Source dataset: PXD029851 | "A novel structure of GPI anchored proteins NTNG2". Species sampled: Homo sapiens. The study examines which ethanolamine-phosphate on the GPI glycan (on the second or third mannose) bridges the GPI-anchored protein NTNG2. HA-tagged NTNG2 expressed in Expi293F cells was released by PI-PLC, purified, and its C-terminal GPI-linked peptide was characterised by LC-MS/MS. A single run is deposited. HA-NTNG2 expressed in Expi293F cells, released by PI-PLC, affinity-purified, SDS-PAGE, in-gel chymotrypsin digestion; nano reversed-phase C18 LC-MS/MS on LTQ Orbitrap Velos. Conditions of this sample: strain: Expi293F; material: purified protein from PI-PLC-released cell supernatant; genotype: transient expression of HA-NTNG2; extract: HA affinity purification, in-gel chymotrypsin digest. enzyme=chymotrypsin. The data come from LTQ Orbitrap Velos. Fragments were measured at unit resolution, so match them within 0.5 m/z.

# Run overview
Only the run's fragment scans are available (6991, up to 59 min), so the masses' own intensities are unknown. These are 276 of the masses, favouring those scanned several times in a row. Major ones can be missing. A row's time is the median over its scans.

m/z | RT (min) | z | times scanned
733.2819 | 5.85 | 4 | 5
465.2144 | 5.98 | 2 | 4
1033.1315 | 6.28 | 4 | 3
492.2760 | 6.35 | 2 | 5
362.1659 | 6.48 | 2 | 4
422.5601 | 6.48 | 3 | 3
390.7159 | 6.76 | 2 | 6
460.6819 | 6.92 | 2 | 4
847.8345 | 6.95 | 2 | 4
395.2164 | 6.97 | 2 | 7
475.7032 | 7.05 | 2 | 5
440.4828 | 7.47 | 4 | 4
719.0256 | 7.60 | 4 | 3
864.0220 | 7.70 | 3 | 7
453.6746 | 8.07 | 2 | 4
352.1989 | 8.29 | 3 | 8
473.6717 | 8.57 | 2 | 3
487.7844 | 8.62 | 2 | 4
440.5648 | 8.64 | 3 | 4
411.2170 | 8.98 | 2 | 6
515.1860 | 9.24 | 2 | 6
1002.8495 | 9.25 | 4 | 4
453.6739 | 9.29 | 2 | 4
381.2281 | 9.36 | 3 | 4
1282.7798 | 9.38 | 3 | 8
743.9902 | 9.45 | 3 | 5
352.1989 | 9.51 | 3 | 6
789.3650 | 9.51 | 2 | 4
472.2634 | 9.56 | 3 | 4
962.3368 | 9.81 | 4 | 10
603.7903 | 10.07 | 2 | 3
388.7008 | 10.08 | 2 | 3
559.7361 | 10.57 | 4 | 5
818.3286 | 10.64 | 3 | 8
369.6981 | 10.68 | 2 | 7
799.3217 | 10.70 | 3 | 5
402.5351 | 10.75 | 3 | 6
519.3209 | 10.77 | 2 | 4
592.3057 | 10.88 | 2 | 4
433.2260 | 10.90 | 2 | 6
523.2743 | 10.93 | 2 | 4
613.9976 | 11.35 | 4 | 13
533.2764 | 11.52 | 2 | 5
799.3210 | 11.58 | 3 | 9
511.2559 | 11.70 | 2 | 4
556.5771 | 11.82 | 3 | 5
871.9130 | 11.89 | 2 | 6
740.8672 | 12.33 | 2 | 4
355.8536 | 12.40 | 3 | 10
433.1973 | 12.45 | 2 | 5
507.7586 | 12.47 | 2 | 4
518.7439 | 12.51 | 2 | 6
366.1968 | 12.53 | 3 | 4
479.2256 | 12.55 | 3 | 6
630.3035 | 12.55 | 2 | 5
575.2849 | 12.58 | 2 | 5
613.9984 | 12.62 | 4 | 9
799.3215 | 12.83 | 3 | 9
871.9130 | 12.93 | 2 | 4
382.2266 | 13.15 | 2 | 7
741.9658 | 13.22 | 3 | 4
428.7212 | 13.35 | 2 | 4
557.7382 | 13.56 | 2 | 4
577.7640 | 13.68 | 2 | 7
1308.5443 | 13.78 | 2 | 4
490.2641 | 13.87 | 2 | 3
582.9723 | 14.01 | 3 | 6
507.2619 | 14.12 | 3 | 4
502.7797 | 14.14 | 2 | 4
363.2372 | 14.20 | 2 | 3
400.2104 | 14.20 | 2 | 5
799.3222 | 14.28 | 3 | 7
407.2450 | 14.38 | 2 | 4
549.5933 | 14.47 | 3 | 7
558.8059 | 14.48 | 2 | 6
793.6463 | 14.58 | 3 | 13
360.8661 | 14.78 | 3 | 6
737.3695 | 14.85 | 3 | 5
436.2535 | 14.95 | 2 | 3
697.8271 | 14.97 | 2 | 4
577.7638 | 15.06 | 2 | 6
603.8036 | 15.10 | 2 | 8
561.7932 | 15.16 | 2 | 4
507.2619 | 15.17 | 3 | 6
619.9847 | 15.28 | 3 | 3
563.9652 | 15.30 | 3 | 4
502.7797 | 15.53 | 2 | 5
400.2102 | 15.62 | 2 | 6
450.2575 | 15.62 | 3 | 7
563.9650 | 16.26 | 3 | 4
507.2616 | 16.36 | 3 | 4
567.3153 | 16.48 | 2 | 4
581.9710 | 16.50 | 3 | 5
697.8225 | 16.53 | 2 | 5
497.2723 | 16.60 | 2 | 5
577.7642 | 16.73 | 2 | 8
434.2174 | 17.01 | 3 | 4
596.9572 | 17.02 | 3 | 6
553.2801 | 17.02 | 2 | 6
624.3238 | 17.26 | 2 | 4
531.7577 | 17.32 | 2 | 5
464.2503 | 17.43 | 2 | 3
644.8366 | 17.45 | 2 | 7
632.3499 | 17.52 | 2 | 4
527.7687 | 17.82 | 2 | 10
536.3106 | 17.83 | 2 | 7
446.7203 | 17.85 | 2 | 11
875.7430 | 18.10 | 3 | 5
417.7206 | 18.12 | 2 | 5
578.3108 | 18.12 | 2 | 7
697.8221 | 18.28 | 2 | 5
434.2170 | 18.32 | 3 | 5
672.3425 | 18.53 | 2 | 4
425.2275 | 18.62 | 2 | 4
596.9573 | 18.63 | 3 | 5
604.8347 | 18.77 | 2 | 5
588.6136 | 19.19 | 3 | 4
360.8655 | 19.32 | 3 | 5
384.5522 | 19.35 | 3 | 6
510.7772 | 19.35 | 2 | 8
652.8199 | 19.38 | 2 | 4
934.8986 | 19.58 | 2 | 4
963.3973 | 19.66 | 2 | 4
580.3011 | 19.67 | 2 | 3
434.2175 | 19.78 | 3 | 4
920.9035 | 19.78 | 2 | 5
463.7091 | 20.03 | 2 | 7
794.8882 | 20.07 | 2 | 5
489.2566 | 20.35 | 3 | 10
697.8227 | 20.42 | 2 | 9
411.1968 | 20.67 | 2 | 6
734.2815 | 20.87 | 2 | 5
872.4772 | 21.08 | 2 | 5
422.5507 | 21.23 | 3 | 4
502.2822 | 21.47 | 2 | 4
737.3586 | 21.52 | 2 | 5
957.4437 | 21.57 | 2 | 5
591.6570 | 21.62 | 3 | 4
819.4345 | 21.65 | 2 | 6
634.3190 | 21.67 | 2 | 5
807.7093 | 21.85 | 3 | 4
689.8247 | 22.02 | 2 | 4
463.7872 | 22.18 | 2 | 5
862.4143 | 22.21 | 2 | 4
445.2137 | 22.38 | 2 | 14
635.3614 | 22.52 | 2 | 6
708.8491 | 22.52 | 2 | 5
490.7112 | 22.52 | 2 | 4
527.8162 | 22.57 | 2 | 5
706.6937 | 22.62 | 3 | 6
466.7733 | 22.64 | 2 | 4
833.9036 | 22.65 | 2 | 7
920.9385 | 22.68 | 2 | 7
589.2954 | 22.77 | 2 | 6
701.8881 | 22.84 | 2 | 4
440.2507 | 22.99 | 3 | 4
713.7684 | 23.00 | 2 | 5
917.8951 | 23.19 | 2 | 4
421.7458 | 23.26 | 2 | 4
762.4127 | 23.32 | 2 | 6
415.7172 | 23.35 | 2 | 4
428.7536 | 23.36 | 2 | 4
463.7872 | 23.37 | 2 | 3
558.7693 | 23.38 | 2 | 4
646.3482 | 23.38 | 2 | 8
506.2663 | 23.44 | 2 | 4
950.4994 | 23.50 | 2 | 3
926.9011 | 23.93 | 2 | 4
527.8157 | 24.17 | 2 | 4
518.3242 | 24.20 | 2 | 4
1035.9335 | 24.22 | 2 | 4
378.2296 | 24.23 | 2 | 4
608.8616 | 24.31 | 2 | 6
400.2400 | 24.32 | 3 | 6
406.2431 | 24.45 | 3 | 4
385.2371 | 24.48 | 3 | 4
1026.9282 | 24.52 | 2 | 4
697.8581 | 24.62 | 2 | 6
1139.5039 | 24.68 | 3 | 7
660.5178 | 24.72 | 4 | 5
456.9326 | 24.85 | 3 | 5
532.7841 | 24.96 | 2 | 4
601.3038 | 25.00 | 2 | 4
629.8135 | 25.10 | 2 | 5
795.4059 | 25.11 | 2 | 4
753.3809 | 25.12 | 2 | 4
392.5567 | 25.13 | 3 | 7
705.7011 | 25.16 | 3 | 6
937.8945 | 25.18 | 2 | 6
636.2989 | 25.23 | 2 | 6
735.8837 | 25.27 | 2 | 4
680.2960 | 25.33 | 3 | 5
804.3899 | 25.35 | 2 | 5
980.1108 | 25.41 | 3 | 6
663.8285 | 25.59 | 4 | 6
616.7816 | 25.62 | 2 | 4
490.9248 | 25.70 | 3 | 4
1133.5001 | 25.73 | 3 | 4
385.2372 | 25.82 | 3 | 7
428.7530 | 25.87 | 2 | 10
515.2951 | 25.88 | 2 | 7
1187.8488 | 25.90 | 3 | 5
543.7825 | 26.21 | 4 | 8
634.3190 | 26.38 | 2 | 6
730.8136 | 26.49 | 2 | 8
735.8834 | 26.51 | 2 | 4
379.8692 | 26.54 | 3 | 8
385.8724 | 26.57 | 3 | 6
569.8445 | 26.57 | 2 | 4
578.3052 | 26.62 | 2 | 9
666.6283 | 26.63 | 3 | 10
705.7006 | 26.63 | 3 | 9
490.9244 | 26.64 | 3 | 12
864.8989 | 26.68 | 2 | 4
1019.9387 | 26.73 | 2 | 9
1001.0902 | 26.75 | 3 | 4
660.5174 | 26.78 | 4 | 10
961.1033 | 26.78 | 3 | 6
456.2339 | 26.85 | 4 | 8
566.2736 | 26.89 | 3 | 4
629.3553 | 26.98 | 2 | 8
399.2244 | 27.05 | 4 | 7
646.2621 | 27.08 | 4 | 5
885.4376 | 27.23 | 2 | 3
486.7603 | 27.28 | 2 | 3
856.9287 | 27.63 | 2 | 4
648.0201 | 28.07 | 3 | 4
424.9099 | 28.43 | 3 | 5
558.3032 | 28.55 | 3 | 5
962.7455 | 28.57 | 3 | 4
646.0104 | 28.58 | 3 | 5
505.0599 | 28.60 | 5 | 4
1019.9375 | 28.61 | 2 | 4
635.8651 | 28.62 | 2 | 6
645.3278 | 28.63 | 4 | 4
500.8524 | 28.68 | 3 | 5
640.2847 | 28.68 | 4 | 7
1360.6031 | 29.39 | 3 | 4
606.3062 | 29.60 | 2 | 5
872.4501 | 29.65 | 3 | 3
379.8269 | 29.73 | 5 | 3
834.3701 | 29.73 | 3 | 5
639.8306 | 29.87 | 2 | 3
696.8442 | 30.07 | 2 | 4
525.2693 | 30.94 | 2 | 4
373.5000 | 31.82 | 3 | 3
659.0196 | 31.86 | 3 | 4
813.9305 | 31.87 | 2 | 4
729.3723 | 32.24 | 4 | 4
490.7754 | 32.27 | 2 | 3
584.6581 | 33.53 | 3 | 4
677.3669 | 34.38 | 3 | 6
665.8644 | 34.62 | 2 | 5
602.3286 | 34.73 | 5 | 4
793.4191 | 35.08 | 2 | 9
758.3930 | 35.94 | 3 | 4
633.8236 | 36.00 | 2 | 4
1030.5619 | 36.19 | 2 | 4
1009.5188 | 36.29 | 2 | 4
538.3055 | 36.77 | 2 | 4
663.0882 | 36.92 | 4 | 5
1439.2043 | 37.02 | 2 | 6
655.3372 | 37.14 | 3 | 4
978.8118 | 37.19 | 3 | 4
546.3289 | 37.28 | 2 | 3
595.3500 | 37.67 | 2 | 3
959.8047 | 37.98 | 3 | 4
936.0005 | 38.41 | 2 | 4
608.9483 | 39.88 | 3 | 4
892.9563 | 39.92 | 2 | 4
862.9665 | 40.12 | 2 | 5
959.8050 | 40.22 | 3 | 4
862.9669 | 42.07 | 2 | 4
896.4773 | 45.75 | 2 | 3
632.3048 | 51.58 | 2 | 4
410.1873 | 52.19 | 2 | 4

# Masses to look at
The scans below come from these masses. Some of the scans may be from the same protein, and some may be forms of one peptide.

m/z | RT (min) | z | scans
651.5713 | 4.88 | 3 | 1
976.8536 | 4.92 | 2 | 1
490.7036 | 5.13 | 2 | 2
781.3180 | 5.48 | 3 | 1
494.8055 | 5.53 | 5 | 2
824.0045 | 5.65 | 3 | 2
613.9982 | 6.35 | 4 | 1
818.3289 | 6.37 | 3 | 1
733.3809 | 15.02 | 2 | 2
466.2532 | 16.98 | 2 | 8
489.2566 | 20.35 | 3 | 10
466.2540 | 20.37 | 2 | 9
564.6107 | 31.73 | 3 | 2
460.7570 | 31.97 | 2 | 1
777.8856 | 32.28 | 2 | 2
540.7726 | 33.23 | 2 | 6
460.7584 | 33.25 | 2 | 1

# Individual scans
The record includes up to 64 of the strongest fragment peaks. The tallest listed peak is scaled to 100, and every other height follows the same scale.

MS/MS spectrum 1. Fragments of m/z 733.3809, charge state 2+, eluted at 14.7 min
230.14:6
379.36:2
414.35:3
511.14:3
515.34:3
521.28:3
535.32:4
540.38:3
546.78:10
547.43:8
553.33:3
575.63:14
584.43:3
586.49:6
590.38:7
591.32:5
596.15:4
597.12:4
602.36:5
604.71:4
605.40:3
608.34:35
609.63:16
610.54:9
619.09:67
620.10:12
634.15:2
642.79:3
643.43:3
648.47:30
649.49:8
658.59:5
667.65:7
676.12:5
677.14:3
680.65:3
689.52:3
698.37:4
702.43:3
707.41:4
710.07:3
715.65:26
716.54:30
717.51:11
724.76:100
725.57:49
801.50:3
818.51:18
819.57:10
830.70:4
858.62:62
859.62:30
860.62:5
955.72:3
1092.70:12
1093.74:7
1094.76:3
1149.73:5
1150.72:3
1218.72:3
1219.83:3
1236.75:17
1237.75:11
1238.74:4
Annotation: 230.14: y2; 608.34: y6; 818.51: y8; 535.32: b5; 648.47: b6; 858.62: b8; 955.72: b9; 1092.70: b10; 546.78: b10^2; 1149.73: b11; 575.63: b11^2; 1236.75: b12; 619.09: b12^2; 590.38: y6-H2O; 801.50: y8-NH3; 1218.72: b12-H2O; 724.76: prec-H2O^2; 649.49: b6 13C; 819.57: y8 13C; 859.62: b8 13C; 1093.74: b10 13C; 1150.72: b11 13C; 1237.75: b12 13C
Suggested sequence: RAGSYLPLPHGSPN
Conf.: confident
Competing matches: nothing close
Protein: Netrin-G2 (NTNG2, Q96CW9)

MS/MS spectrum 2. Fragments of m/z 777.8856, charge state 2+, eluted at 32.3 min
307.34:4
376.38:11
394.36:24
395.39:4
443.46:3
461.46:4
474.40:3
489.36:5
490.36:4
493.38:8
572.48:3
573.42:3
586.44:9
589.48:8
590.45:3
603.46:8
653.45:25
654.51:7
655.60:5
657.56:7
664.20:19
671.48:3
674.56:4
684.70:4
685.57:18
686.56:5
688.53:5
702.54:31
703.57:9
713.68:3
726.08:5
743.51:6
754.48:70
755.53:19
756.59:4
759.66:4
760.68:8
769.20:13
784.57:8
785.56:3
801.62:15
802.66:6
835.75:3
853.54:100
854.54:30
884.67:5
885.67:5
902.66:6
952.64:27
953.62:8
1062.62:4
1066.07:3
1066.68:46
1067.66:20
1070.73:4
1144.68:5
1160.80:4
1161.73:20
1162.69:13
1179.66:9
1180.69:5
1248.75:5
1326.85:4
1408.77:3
Annotation: 307.34: y2; 394.36: y3; 493.38: y4; 653.45: y5; 754.48: y6; 853.54: y7; 952.64: y8; 1066.68: y9; 1179.66: y10; 1326.85: y11; 664.20: y11^2; 376.38: b3; 489.36: b4; 603.46: b5; 702.54: b6; 801.62: b7; 902.66: b8; 1062.62: b9; 1161.73: b10; 1248.75: b11; 1408.77: b12; 586.44: b5-NH3; 685.57: b6-NH3; 784.57: b7-NH3; 884.67: b8-H2O; 1144.68: b10-NH3; 461.46: a4; 674.56: a6; 769.20: prec-H2O^2; 395.39: y3 13C; 654.51: y5 13C; 686.56: b6-NH3 13C; 703.57: b6 13C; 755.53: y6 13C; 785.56: b7-NH3 13C; 802.66: b7 13C; 854.54: y7 13C; 953.62: y8 13C; 1067.66: y9 13C; 1180.69: y10 13C
Suggested sequence: IDFLNVVTC[Carbamidomethyl]VSC[Carbamidomethyl]K
Conf.: confident
Competing matches: nothing close
Protein: Netrin-G2 (NTNG2, Q96CW9)

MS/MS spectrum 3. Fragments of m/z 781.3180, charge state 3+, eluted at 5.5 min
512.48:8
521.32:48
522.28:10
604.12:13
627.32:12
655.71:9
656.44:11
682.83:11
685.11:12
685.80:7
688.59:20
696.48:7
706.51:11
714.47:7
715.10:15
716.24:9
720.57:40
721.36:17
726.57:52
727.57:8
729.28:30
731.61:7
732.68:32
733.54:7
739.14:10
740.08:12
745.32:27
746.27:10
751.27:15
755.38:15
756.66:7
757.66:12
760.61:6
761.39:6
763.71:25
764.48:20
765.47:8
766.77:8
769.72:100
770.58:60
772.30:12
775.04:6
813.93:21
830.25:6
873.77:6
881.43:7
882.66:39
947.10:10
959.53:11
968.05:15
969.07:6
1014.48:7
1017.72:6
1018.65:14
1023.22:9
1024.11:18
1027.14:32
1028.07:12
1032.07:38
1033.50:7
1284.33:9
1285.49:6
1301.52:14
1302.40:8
Annotation: 696.48: y5; 881.43: y7; 521.32: y8^2; 627.32: y10^2; 655.71: y11^2; 706.51: y12^2; 813.93: y14^2; 882.66: y15^2; 947.10: y16^2; 1027.14: y17^2; 685.11: y17^3; 830.25: b6; 1301.52: b11; 968.05: b16^2; 1032.07: b17^2; 688.59: b17^3; 726.57: b18^3; 1014.48: b8-H2O; 1302.40: b11 13C
Suggested sequence: C[Carbamidomethyl]EC[Carbamidomethyl]EHNTTGPDC[Carbamidomethyl]GKC[Carbamidomethyl]KKNF
Conf.: confident
Competing matches: nothing close
Protein: Netrin-G2 (NTNG2, Q96CW9)

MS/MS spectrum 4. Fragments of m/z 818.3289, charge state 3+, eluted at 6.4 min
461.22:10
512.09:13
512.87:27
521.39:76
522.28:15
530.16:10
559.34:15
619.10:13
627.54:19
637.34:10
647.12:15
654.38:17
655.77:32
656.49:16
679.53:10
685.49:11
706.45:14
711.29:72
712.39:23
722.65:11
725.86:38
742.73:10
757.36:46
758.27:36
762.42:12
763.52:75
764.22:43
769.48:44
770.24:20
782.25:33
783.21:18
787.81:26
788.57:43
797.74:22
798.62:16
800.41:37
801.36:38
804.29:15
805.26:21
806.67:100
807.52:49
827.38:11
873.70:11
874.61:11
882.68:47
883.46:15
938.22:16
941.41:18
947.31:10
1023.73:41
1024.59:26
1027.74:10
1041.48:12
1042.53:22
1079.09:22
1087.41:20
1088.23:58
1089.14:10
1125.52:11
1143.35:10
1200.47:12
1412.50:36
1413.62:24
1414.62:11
Against scan 3, the neutral mass is about 111.03 Da heavier. Recurring here: scan 3's y10^2, y11^2, y12^2, y15^2 and y16^2. Shifted by that mass, divided by the ion's charge: that scan's b6 to 941.41 (b7 here), b11 to 1412.50 (b12 here), b16^2 to 1023.73 (b17^2 here), b17^2 to 1087.41 (b18^2 here), b18^3 to 763.52 (b19^3 here).
Annotation: 1041.48: y8; 627.54: y10^2; 655.77: y11^2; 706.45: y12^2; 882.68: y15^2; 947.31: y16^2; 827.38: b6; 941.41: b7; 1042.53: b8; 1143.35: b9; 1200.47: b10; 1412.50: b12; 1023.73: b17^2; 1087.41: b18^2; 763.52: b19^3; 1413.62: b12 13C
Suggested sequence: [Gln->pyro-Glu]-QC[Carbamidomethyl]EC[Carbamidomethyl]EHNTTGPDC[Carbamidomethyl]GKC[Carbamidomethyl]KKNF
Conf.: confident
Competing matches: nothing close
Protein: Netrin-G2 (NTNG2, Q96CW9)

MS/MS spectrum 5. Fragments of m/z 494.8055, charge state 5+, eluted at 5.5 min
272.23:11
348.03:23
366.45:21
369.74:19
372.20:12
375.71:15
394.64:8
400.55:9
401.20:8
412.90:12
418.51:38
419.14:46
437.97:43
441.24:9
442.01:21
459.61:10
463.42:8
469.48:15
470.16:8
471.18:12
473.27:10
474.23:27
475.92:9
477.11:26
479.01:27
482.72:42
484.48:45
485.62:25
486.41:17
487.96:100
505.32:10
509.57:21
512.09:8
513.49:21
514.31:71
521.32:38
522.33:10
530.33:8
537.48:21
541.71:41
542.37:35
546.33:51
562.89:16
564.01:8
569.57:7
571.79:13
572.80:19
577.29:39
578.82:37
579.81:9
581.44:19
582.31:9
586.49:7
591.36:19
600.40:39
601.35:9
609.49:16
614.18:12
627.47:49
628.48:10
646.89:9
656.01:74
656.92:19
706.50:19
Annotation: 627.47: y10^2; 656.01: y11^2; 530.33: b8^2; 609.49: b10^2; 401.20: b3-NH3; 706.50: y12^2 or b12-H2O^2
Suggested sequence: QC[Carbamidomethyl]EC[Carbamidomethyl]EHNTTGPDC[Carbamidomethyl]GKC[Carbamidomethyl]KKNF
Conf.: fairly confident
Competing matches: nothing close
Protein: Netrin-G2 (NTNG2, Q96CW9)

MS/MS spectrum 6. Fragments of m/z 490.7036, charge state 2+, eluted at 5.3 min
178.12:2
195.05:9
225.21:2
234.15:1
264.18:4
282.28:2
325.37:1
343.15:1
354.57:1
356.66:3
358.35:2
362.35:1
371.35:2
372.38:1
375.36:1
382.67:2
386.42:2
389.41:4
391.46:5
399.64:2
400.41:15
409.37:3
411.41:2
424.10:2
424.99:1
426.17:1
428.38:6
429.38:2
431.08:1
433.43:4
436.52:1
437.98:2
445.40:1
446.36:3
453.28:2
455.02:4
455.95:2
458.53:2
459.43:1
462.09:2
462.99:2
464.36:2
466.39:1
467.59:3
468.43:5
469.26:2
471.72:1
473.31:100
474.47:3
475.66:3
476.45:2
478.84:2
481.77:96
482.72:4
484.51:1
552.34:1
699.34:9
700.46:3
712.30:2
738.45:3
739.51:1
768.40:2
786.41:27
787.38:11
Annotation: 699.34: y5; 786.41: y6; 195.05: b2; 400.41: b7^2; 768.40: y6-H2O; 264.18: b3-H2O; 481.77: prec-H2O^2; 700.46: y5 13C; 787.38: y6 13C
Suggested sequence: GHSNRC[Carbamidomethyl]SY
Conf.: confident
Competing matches: nothing close
Protein: Netrin-G2 (NTNG2, Q96CW9) (or a close relative)

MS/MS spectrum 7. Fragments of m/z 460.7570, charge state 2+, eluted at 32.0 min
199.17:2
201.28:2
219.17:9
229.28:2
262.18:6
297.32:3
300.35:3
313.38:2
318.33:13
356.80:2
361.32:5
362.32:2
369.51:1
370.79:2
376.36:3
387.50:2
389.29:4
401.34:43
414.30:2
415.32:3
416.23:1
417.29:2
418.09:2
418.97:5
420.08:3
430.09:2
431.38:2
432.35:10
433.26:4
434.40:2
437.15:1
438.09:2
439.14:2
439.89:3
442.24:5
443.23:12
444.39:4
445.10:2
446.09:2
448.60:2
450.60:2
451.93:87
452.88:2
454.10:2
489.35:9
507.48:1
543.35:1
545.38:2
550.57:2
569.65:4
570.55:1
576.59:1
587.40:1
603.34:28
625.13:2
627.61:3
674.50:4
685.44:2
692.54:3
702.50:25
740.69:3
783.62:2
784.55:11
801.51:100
Compared with scan 2, this peptide measures about 634.26 Da lighter. The peaks in common include that scan's b3, b4, b5, b6 and b7. Shifted by that mass: that scan's y7 to 219.17 (y2 here), y8 to 318.33 (y3 here), y9 to 432.35 (y4 here), y11 to 692.54 (y6 here).
Annotation: 219.17: y2; 318.33: y3; 432.35: y4; 692.54: y6; 229.28: b2; 376.36: b3; 489.35: b4; 603.34: b5; 702.50: b6; 801.51: b7; 300.35: y3-H2O; 414.30: y4-H2O; 415.32: y4-NH3; 685.44: b6-NH3; 784.55: b7-NH3; 451.93: prec-H2O^2; 433.26: y4 13C
Suggested sequence: IDFLNVVT
Conf.: confident
Competing matches: nothing close
Protein: Netrin-G2 (NTNG2, Q96CW9)

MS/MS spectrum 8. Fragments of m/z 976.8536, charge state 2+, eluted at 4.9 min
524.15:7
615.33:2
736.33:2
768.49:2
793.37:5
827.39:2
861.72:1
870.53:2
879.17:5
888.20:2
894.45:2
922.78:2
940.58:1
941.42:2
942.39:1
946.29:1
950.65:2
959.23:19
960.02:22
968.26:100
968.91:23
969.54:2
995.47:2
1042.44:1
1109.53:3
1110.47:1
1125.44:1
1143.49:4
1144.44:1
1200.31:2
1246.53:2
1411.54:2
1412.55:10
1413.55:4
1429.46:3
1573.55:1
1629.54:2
Annotation: 524.15: y4; 736.33: y6; 793.37: y7; 894.45: y8; 1109.53: y10; 1246.53: y11; 1429.46: b12; 1042.44: b8-NH3; 1143.49: b9-NH3; 1411.54: b12-H2O; 1412.55: b12-NH3; 968.26: prec-H2O^2; 1110.47: y10 13C; 1144.44: b9-NH3 13C; 1413.55: b12-NH3 13C
Suggested sequence: QC[Carbamidomethyl]EC[Carbamidomethyl]EHNTTGPDC[Carbamidomethyl]GKC[Carbamidomethyl]
Conf.: confident
Competing matches: nothing close
Protein: Netrin-G2 (NTNG2, Q96CW9)

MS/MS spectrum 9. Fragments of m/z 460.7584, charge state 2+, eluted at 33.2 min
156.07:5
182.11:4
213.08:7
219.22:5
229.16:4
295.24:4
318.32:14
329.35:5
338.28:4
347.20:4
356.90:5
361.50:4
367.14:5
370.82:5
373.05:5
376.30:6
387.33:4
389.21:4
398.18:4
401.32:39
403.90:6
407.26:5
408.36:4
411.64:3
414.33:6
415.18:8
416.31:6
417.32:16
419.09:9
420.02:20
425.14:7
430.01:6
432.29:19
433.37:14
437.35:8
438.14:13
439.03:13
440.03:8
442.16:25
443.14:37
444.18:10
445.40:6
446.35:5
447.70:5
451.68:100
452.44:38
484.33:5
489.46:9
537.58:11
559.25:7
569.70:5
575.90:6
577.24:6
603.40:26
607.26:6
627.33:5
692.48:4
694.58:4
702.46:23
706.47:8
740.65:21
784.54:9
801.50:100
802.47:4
Same precursor as scan 7. Recurring here: that scan's b4, b5, b6, b7, y2, y3, y4 and y6.
Annotation: 219.22: y2; 318.32: y3; 432.29: y4; 692.48: y6; 229.16: b2; 376.30: b3; 489.46: b4; 603.40: b5; 702.46: b6; 801.50: b7; 414.33: y4-H2O; 784.54: b7-NH3; 451.68: prec-H2O^2; 802.47: b7 13C
Suggested sequence: IDFLNVVT
Conf.: confident
Competing matches: nothing close
Protein: Netrin-G2 (NTNG2, Q96CW9)

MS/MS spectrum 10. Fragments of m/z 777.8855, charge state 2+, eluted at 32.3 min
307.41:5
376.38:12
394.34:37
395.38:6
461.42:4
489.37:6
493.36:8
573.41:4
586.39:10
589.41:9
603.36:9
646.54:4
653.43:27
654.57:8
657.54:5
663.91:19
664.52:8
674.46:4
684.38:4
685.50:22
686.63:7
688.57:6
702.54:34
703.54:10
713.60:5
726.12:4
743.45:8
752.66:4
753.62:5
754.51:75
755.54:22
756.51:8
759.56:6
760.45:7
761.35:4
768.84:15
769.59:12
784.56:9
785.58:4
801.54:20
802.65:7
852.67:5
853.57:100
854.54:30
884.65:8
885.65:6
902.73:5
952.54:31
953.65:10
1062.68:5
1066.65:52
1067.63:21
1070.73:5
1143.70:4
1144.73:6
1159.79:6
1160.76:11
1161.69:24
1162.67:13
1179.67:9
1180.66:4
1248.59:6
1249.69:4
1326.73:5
Same precursor as scan 2 and at about the same time. The peaks in common include scan 2's y5, y6, y7, y8, y9, y10, y11 and y11^2.
Annotation: 307.41: y2; 394.34: y3; 493.36: y4; 653.43: y5; 754.51: y6; 853.57: y7; 952.54: y8; 1066.65: y9; 1179.67: y10; 1326.73: y11; 663.91: y11^2; 376.38: b3; 489.37: b4; 603.36: b5; 702.54: b6; 801.54: b7; 902.73: b8; 1062.68: b9; 1161.69: b10; 586.39: b5-NH3; 685.50: b6-NH3; 784.56: b7-NH3; 884.65: b8-H2O; 1143.70: b10-H2O; 1144.73: b10-NH3; 461.42: a4; 768.84: prec-H2O^2; 395.38: y3 13C; 654.57: y5 13C; 686.63: b6-NH3 13C; 703.54: b6 13C; 755.54: y6 13C; 785.58: b7-NH3 13C; 802.65: b7 13C; 854.54: y7 13C; 953.65: y8 13C; 1067.63: y9 13C; 1180.66: y10 13C
Suggested sequence: IDFLNVVTC[Carbamidomethyl]VSC[Carbamidomethyl]K
Conf.: confident
Competing matches: nothing close
Protein: Netrin-G2 (NTNG2, Q96CW9)

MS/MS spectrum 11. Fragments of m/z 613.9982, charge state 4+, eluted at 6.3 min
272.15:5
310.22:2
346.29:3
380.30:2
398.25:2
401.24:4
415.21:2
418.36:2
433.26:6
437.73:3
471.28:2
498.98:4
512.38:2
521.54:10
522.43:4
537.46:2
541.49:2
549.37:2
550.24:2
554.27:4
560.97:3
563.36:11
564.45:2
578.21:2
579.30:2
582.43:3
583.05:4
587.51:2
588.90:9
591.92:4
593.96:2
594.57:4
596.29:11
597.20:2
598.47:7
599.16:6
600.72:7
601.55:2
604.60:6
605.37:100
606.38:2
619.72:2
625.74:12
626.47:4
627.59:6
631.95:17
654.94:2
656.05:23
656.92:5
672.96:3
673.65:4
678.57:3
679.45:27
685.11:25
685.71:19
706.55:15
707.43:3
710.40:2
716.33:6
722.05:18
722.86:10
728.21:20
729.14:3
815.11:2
Compared with scan 3, this peptide measures about 111.03 Da heavier. The peaks in common include scan 3's y11^2, y12^2 and y17^3.
Annotation: 656.05: y11^2; 706.55: y12^2; 588.90: y15^3; 631.95: y16^3; 685.11: y17^3; 728.21: y18^3; 272.15: b2; 401.24: b3; 521.54: y8^2 or b8^2
Suggested sequence: [Gln->pyro-Glu]-QC[Carbamidomethyl]EC[Carbamidomethyl]EHNTTGPDC[Carbamidomethyl]GKC[Carbamidomethyl]KKNF
Conf.: confident
Competing matches: nothing close
Protein: Netrin-G2 (NTNG2, Q96CW9)

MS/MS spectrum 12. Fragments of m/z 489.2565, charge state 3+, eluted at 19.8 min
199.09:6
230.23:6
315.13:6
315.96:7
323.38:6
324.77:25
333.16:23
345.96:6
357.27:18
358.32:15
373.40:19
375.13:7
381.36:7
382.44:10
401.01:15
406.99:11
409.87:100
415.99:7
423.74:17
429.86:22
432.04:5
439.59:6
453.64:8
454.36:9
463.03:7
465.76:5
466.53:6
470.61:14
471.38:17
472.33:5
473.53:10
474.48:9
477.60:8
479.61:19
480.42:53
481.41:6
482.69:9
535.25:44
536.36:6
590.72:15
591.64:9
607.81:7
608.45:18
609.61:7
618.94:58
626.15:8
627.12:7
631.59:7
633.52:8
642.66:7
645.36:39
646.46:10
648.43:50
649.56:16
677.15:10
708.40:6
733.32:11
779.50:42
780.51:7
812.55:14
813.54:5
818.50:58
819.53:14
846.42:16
The same neutral mass as scan 1, in a different charge state, but 5 min later. Recurring here: scan 1's b5, b6, b12^2, y2, y6 and y8.
Annotation: 230.23: y2; 608.45: y6; 818.50: y8; 409.87: y8^2; 466.53: y9^2; 535.25: b5; 648.43: b6; 324.77: b6^2; 373.40: b7^2; 429.86: b8^2; 618.94: b12^2; 357.27: y4-NH3; 536.36: b5 13C; 609.61: y6 13C; 649.56: b6 13C; 819.53: y8 13C
Suggested sequence: RAGSYLPLPHGSPN
Conf.: fairly confident
Competing matches: nothing close
Protein: Netrin-G2 (NTNG2, Q96CW9)

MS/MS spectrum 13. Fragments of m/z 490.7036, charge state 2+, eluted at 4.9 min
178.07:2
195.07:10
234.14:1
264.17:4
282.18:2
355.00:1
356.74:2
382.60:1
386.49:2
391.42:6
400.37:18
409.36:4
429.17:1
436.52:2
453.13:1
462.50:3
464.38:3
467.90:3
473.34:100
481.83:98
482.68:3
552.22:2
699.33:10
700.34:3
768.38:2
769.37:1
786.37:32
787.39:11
Same precursor as scan 6 and at about the same time. The peaks in common include scan 6's b2, b7^2, y5 and y6.
Annotation: 429.17: y3; 699.33: y5; 786.37: y6; 462.50: y7^2; 195.07: b2; 282.18: b3; 400.37: b7^2; 768.38: y6-H2O; 264.17: b3-H2O; 481.83: prec-H2O^2; 700.34: y5 13C; 787.39: y6 13C
Suggested sequence: GHSNRC[Carbamidomethyl]SY
Conf.: confident
Competing matches: nothing close
Protein: Netrin-G2 (NTNG2, Q96CW9) (or a close relative)

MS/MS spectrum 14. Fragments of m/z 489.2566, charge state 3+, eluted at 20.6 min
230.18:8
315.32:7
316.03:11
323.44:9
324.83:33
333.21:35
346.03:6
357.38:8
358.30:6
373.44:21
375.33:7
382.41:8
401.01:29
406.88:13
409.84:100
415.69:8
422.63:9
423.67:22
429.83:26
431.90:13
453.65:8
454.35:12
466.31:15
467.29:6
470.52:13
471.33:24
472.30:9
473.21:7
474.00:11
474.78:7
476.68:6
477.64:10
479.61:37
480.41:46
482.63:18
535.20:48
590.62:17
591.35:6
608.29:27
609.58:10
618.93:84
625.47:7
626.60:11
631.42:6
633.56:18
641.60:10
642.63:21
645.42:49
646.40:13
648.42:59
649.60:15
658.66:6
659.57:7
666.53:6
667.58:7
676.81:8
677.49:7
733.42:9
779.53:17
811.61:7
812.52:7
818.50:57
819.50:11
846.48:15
Same precursor as scan 12. Recurring here: scan 12's b7^2, b8^2, b12^2, y2, y6, y8, y8^2 and y9^2.
Annotation: 230.18: y2; 608.29: y6; 818.50: y8; 409.84: y8^2; 466.31: y9^2; 535.20: b5; 648.42: b6; 324.83: b6^2; 373.44: b7^2; 429.83: b8^2; 618.93: b12^2; 667.58: b13^2; 631.42: b6-NH3; 649.60: b6 13C; 819.50: y8 13C
Suggested sequence: RAGSYLPLPHGSPN
Conf.: confident
Competing matches: nothing close
Protein: Netrin-G2 (NTNG2, Q96CW9)

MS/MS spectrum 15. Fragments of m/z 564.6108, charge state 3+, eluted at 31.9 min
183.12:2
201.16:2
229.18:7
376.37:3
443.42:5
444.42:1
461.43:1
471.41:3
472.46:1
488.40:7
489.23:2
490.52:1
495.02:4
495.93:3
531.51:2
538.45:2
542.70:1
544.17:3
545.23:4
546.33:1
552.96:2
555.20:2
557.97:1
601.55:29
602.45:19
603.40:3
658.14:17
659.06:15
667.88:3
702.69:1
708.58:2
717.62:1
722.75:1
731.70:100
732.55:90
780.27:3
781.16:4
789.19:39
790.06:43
Annotation: 545.23: y9^2; 790.06: y13^2; 229.18: b2; 376.37: b3; 471.41: b4-H2O; 201.16: a2; 472.46: b4-H2O 13C
Suggested sequence: IDFLNVVTC[Carbamidomethyl]VSC[Carbamidomethyl]KH
Conf.: confident
Competing matches: nothing close
Protein: Netrin-G2 (NTNG2, Q96CW9)

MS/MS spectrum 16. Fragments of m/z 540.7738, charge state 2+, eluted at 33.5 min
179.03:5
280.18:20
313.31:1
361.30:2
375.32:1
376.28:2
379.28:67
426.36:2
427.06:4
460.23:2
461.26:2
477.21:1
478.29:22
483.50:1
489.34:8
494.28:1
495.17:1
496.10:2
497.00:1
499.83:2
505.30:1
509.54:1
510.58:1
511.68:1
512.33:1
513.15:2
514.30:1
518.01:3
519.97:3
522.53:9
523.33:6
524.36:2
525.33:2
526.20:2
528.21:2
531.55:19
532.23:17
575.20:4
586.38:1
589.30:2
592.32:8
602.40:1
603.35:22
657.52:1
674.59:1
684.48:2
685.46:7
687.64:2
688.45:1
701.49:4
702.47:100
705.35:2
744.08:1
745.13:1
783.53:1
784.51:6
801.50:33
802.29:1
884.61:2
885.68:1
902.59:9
Compared with scan 9, the neutral mass is about 160.03 Da heavier. Shared peaks include that scan's b4, b5, b6 and b7. Shifted by that mass: that scan's y2 to 379.28 (y3 here), y3 to 478.29 (y4 here), y4 to 592.32 (y5 here).
Annotation: 179.03: y1; 280.18: y2; 379.28: y3; 478.29: y4; 592.32: y5; 489.34: b4; 603.35: b5; 702.47: b6; 801.50: b7; 902.59: b8; 685.46: b6-NH3; 784.51: b7-NH3; 884.61: b8-H2O; 531.55: prec-H2O^2; 885.68: b8-H2O 13C
Suggested sequence: IDFLNVVTC[Carbamidomethyl]
Conf.: confident
Competing matches: nothing close
Protein: Netrin-G2 (NTNG2, Q96CW9)

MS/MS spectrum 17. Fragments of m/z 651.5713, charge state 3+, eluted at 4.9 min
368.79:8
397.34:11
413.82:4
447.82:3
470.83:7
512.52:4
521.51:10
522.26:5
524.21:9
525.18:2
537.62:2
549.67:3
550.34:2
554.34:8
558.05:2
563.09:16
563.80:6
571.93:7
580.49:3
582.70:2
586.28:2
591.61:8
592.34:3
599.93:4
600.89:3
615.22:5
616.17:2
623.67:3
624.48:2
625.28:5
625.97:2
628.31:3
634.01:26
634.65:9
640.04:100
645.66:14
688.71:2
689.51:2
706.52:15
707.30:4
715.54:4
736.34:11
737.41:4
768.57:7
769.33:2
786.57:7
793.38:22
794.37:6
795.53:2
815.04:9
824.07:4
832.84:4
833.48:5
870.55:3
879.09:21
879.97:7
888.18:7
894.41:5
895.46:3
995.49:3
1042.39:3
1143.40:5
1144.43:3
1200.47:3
The same neutral mass as scan 8, in a different charge state and at about the same time. The peaks in common include that scan's y4, y6, y7 and y8.
Annotation: 524.21: y4; 736.34: y6; 793.38: y7; 397.34: y7^2; 894.41: y8; 447.82: y8^2; 995.49: y9; 768.57: y13^2; 832.84: y14^2; 521.51: b8-H2O^2; 706.52: b12-H2O^2; 815.04: b14-H2O^2; 879.09: b15-H2O^2; 645.66: prec-H2O^3; 525.18: y4 13C; 737.41: y6 13C; 794.37: y7 13C; 895.46: y8 13C
Suggested sequence: QC[Carbamidomethyl]EC[Carbamidomethyl]EHNTTGPDC[Carbamidomethyl]GKC[Carbamidomethyl]
Conf.: confident
Competing matches: nothing close
Protein: Netrin-G2 (NTNG2, Q96CW9)

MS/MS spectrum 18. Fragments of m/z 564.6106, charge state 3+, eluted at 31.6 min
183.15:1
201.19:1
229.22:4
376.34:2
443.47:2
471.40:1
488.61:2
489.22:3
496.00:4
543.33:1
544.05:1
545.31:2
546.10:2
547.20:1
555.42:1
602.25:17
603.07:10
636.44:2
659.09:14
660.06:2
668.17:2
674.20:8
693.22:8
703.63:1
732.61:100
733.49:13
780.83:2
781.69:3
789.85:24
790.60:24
Same precursor as scan 15 and at about the same time. The peaks in common include scan 15's b2, b3, y9^2 and y13^2.
Annotation: 496.00: y8^2; 545.31: y9^2; 602.25: y10^2; 659.09: y11^2; 732.61: y12^2; 488.61: y12^3; 789.85: y13^2; 229.22: b2; 376.34: b3; 489.22: b4; 780.83: y13-H2O^2
Suggested sequence: IDFLNVVTC[Carbamidomethyl]VSC[Carbamidomethyl]KH
Conf.: confident
Competing matches: nothing close
Protein: Netrin-G2 (NTNG2, Q96CW9)

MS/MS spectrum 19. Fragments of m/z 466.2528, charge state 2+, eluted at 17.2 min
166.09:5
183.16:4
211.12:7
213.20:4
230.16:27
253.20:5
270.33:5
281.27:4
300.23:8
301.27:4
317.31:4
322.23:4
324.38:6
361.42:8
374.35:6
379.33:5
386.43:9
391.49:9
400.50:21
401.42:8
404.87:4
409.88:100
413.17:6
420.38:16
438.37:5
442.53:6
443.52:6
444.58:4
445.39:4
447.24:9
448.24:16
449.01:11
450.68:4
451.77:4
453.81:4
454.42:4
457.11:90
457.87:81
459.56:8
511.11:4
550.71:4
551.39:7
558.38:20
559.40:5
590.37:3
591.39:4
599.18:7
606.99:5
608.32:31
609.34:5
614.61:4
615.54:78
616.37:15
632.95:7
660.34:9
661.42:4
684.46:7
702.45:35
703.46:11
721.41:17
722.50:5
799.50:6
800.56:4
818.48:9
Compared with scan 1, this peptide measures about 534.26 Da lighter. Shared peaks include that scan's y2, y6 and y8. Moved by the same mass: scan 1's b8 to 324.38 (b3 here), b10 to 558.38 (b5 here), b11 to 615.54 (b6 here), b12 to 702.45 (b7 here).
Annotation: 230.16: y2; 317.31: y3; 608.32: y6; 721.41: y7; 361.42: y7^2; 818.48: y8; 409.88: y8^2; 211.12: b2; 324.38: b3; 558.38: b5; 615.54: b6; 702.45: b7; 799.50: b8; 400.50: b8^2; 213.20: y2-NH3; 300.23: y3-NH3; 590.37: y6-H2O; 591.39: y6-NH3; 684.46: b7-H2O; 183.16: a2; 457.11: prec-H2O^2; 559.40: b5 13C; 609.34: y6 13C; 616.37: b6 13C; 703.46: b7 13C; 722.50: y7 13C
Suggested sequence: LPLPHGSPN
Conf.: confident
Competing matches: nothing close
Protein: Netrin-G2 (NTNG2, Q96CW9)

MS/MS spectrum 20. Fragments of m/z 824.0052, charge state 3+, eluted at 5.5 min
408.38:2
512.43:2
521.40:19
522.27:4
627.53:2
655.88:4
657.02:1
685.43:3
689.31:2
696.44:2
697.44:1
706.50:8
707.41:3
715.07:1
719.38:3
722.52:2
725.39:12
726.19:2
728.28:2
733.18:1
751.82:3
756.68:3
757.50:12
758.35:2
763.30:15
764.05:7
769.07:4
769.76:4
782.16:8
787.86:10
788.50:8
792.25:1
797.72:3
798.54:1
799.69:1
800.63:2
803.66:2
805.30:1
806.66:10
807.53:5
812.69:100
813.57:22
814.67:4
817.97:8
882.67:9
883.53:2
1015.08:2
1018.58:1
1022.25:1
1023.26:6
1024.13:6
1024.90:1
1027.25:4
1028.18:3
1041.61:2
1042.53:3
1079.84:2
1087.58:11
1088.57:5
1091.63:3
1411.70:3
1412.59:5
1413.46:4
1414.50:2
Against scan 4, this peptide measures about 17.03 Da heavier. The peaks in common include that scan's y8, y11^2 and y15^2.
Annotation: 1041.61: y8; 655.88: y11^2; 1411.70: y12; 882.67: y15^2; 1027.25: y17^2; 1091.63: y18^2; 689.31: b5-H2O; 521.40: y8^2 or b8-H2O^2; 763.30: b19-H2O^3 or b19-NH3^3; 817.97: prec-H2O^3
Suggested sequence: QC[Carbamidomethyl]EC[Carbamidomethyl]EHNTTGPDC[Carbamidomethyl]GKC[Carbamidomethyl]KKNF
Conf.: confident
Competing matches: nothing close
Protein: Netrin-G2 (NTNG2, Q96CW9)

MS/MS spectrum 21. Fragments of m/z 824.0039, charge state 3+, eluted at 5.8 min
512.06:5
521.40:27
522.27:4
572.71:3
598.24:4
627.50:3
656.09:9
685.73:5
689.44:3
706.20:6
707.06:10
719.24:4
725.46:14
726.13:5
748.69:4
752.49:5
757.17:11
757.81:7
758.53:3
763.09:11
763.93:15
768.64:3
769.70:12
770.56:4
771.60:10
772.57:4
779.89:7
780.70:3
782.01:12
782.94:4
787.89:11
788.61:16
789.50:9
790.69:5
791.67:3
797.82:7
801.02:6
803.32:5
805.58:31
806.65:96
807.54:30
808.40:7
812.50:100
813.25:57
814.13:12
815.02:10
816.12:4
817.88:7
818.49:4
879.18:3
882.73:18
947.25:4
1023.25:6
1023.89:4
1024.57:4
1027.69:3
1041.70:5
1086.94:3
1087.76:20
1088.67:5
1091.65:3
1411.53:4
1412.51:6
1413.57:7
The same precursor as scan 20 and at about the same time. The peaks in common include scan 20's y11^2, y15^2 and y18^2.
Annotation: 627.50: y10^2; 656.09: y11^2; 757.17: y13^2; 882.73: y15^2; 1091.65: y18^2; 521.40: y8^2 or b8-H2O^2
Suggested sequence: QC[Carbamidomethyl]EC[Carbamidomethyl]EHNTTGPDC[Carbamidomethyl]GKC[Carbamidomethyl]KKNF
Conf.: fairly confident
Competing matches: nothing close
Protein: Netrin-G2 (NTNG2, Q96CW9)

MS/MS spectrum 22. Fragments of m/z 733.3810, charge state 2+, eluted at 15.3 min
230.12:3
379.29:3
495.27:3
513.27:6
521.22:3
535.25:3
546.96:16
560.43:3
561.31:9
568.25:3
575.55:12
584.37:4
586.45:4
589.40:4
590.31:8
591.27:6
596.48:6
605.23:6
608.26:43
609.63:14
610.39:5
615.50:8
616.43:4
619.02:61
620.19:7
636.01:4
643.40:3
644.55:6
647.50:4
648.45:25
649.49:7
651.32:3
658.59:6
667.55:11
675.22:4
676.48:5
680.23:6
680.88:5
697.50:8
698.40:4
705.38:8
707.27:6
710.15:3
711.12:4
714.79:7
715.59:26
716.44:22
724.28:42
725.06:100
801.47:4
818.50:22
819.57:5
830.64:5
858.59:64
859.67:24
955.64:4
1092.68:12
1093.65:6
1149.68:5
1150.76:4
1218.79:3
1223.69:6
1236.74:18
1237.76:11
The same precursor as scan 1. The peaks in common include that scan's b10^2, b11, b11^2, b12, b12^2, y2, y6 and y8.
Annotation: 230.12: y2; 608.26: y6; 818.50: y8; 535.25: b5; 648.45: b6; 858.59: b8; 955.64: b9; 1092.68: b10; 546.96: b10^2; 1149.68: b11; 575.55: b11^2; 1236.74: b12; 619.02: b12^2; 667.55: b13^2; 590.31: y6-H2O; 801.47: y8-NH3; 1218.79: b12-H2O; 724.28: prec-H2O^2; 649.49: b6 13C; 819.57: y8 13C; 859.67: b8 13C; 1093.65: b10 13C; 1150.76: b11 13C; 1237.76: b12 13C
Suggested sequence: RAGSYLPLPHGSPN
Conf.: confident
Competing matches: nothing close
Protein: Netrin-G2 (NTNG2, Q96CW9)

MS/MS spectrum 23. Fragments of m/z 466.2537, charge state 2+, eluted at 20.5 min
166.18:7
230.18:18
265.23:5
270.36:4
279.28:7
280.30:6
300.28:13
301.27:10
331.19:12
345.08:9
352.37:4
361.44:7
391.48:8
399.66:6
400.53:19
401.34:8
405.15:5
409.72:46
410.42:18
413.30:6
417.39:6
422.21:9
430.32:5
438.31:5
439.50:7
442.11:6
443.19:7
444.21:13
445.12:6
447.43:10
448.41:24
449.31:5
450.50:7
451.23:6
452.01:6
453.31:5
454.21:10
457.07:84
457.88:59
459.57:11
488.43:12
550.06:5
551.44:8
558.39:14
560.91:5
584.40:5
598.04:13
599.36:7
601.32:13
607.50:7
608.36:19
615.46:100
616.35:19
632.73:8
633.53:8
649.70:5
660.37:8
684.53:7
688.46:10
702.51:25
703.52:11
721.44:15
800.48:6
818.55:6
Same precursor as scan 19, but 3 min later. The peaks in common include scan 19's b5, b6, b7, y2, y6, y7, y8 and y8^2.
Annotation: 230.18: y2; 608.36: y6; 721.44: y7; 818.55: y8; 409.72: y8^2; 558.39: b5; 615.46: b6; 702.51: b7; 300.28: y3-NH3; 800.48: y8-H2O; 684.53: b7-H2O; 457.07: prec-H2O^2; 616.35: b6 13C; 703.52: b7 13C
Suggested sequence: LPLPHGSPN
Conf.: confident
Competing matches: nothing close
Protein: Netrin-G2 (NTNG2, Q96CW9)

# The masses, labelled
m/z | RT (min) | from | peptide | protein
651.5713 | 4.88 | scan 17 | QC[Carbamidomethyl]EC[Carbamidomethyl]EHNTTGPDC[Carbamidomethyl]GKC[Carbamidomethyl] | NTNG2
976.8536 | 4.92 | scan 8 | QC[Carbamidomethyl]EC[Carbamidomethyl]EHNTTGPDC[Carbamidomethyl]GKC[Carbamidomethyl] | NTNG2
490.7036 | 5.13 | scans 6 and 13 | GHSNRC[Carbamidomethyl]SY | NTNG2 (or a close relative)
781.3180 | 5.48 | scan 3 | C[Carbamidomethyl]EC[Carbamidomethyl]EHNTTGPDC[Carbamidomethyl]GKC[Carbamidomethyl]KKNF | NTNG2
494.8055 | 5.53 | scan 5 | QC[Carbamidomethyl]EC[Carbamidomethyl]EHNTTGPDC[Carbamidomethyl]GKC[Carbamidomethyl]KKNF | NTNG2
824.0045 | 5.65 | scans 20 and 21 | QC[Carbamidomethyl]EC[Carbamidomethyl]EHNTTGPDC[Carbamidomethyl]GKC[Carbamidomethyl]KKNF | NTNG2
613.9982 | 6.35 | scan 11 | [Gln->pyro-Glu]-QC[Carbamidomethyl]EC[Carbamidomethyl]EHNTTGPDC[Carbamidomethyl]GKC[Carbamidomethyl]KKNF | NTNG2
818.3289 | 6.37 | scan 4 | [Gln->pyro-Glu]-QC[Carbamidomethyl]EC[Carbamidomethyl]EHNTTGPDC[Carbamidomethyl]GKC[Carbamidomethyl]KKNF | NTNG2
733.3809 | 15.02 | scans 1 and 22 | RAGSYLPLPHGSPN | NTNG2
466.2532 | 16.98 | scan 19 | LPLPHGSPN | NTNG2
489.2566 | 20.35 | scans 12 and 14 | RAGSYLPLPHGSPN | NTNG2
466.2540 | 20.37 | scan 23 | LPLPHGSPN | NTNG2
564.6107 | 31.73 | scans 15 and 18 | IDFLNVVTC[Carbamidomethyl]VSC[Carbamidomethyl]KH | NTNG2
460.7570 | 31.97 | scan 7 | IDFLNVVT | NTNG2
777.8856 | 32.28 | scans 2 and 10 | IDFLNVVTC[Carbamidomethyl]VSC[Carbamidomethyl]K | NTNG2
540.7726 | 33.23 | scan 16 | IDFLNVVTC[Carbamidomethyl] | NTNG2
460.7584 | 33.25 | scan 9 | IDFLNVVT | NTNG2

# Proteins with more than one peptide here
- Scans 1, 2, 3, 4, 5, 6, 7, 8, 9, 10, 11, 12, 13, 14, 15, 16, 17, 18, 19, 20, 21, 22 and 23: 10 peptides of Netrin-G2 (NTNG2, Q96CW9). These scans cover residues 304-323, 329-342 and 357-378 of its 530 residues. 1 of the peptides could also come from a close relative.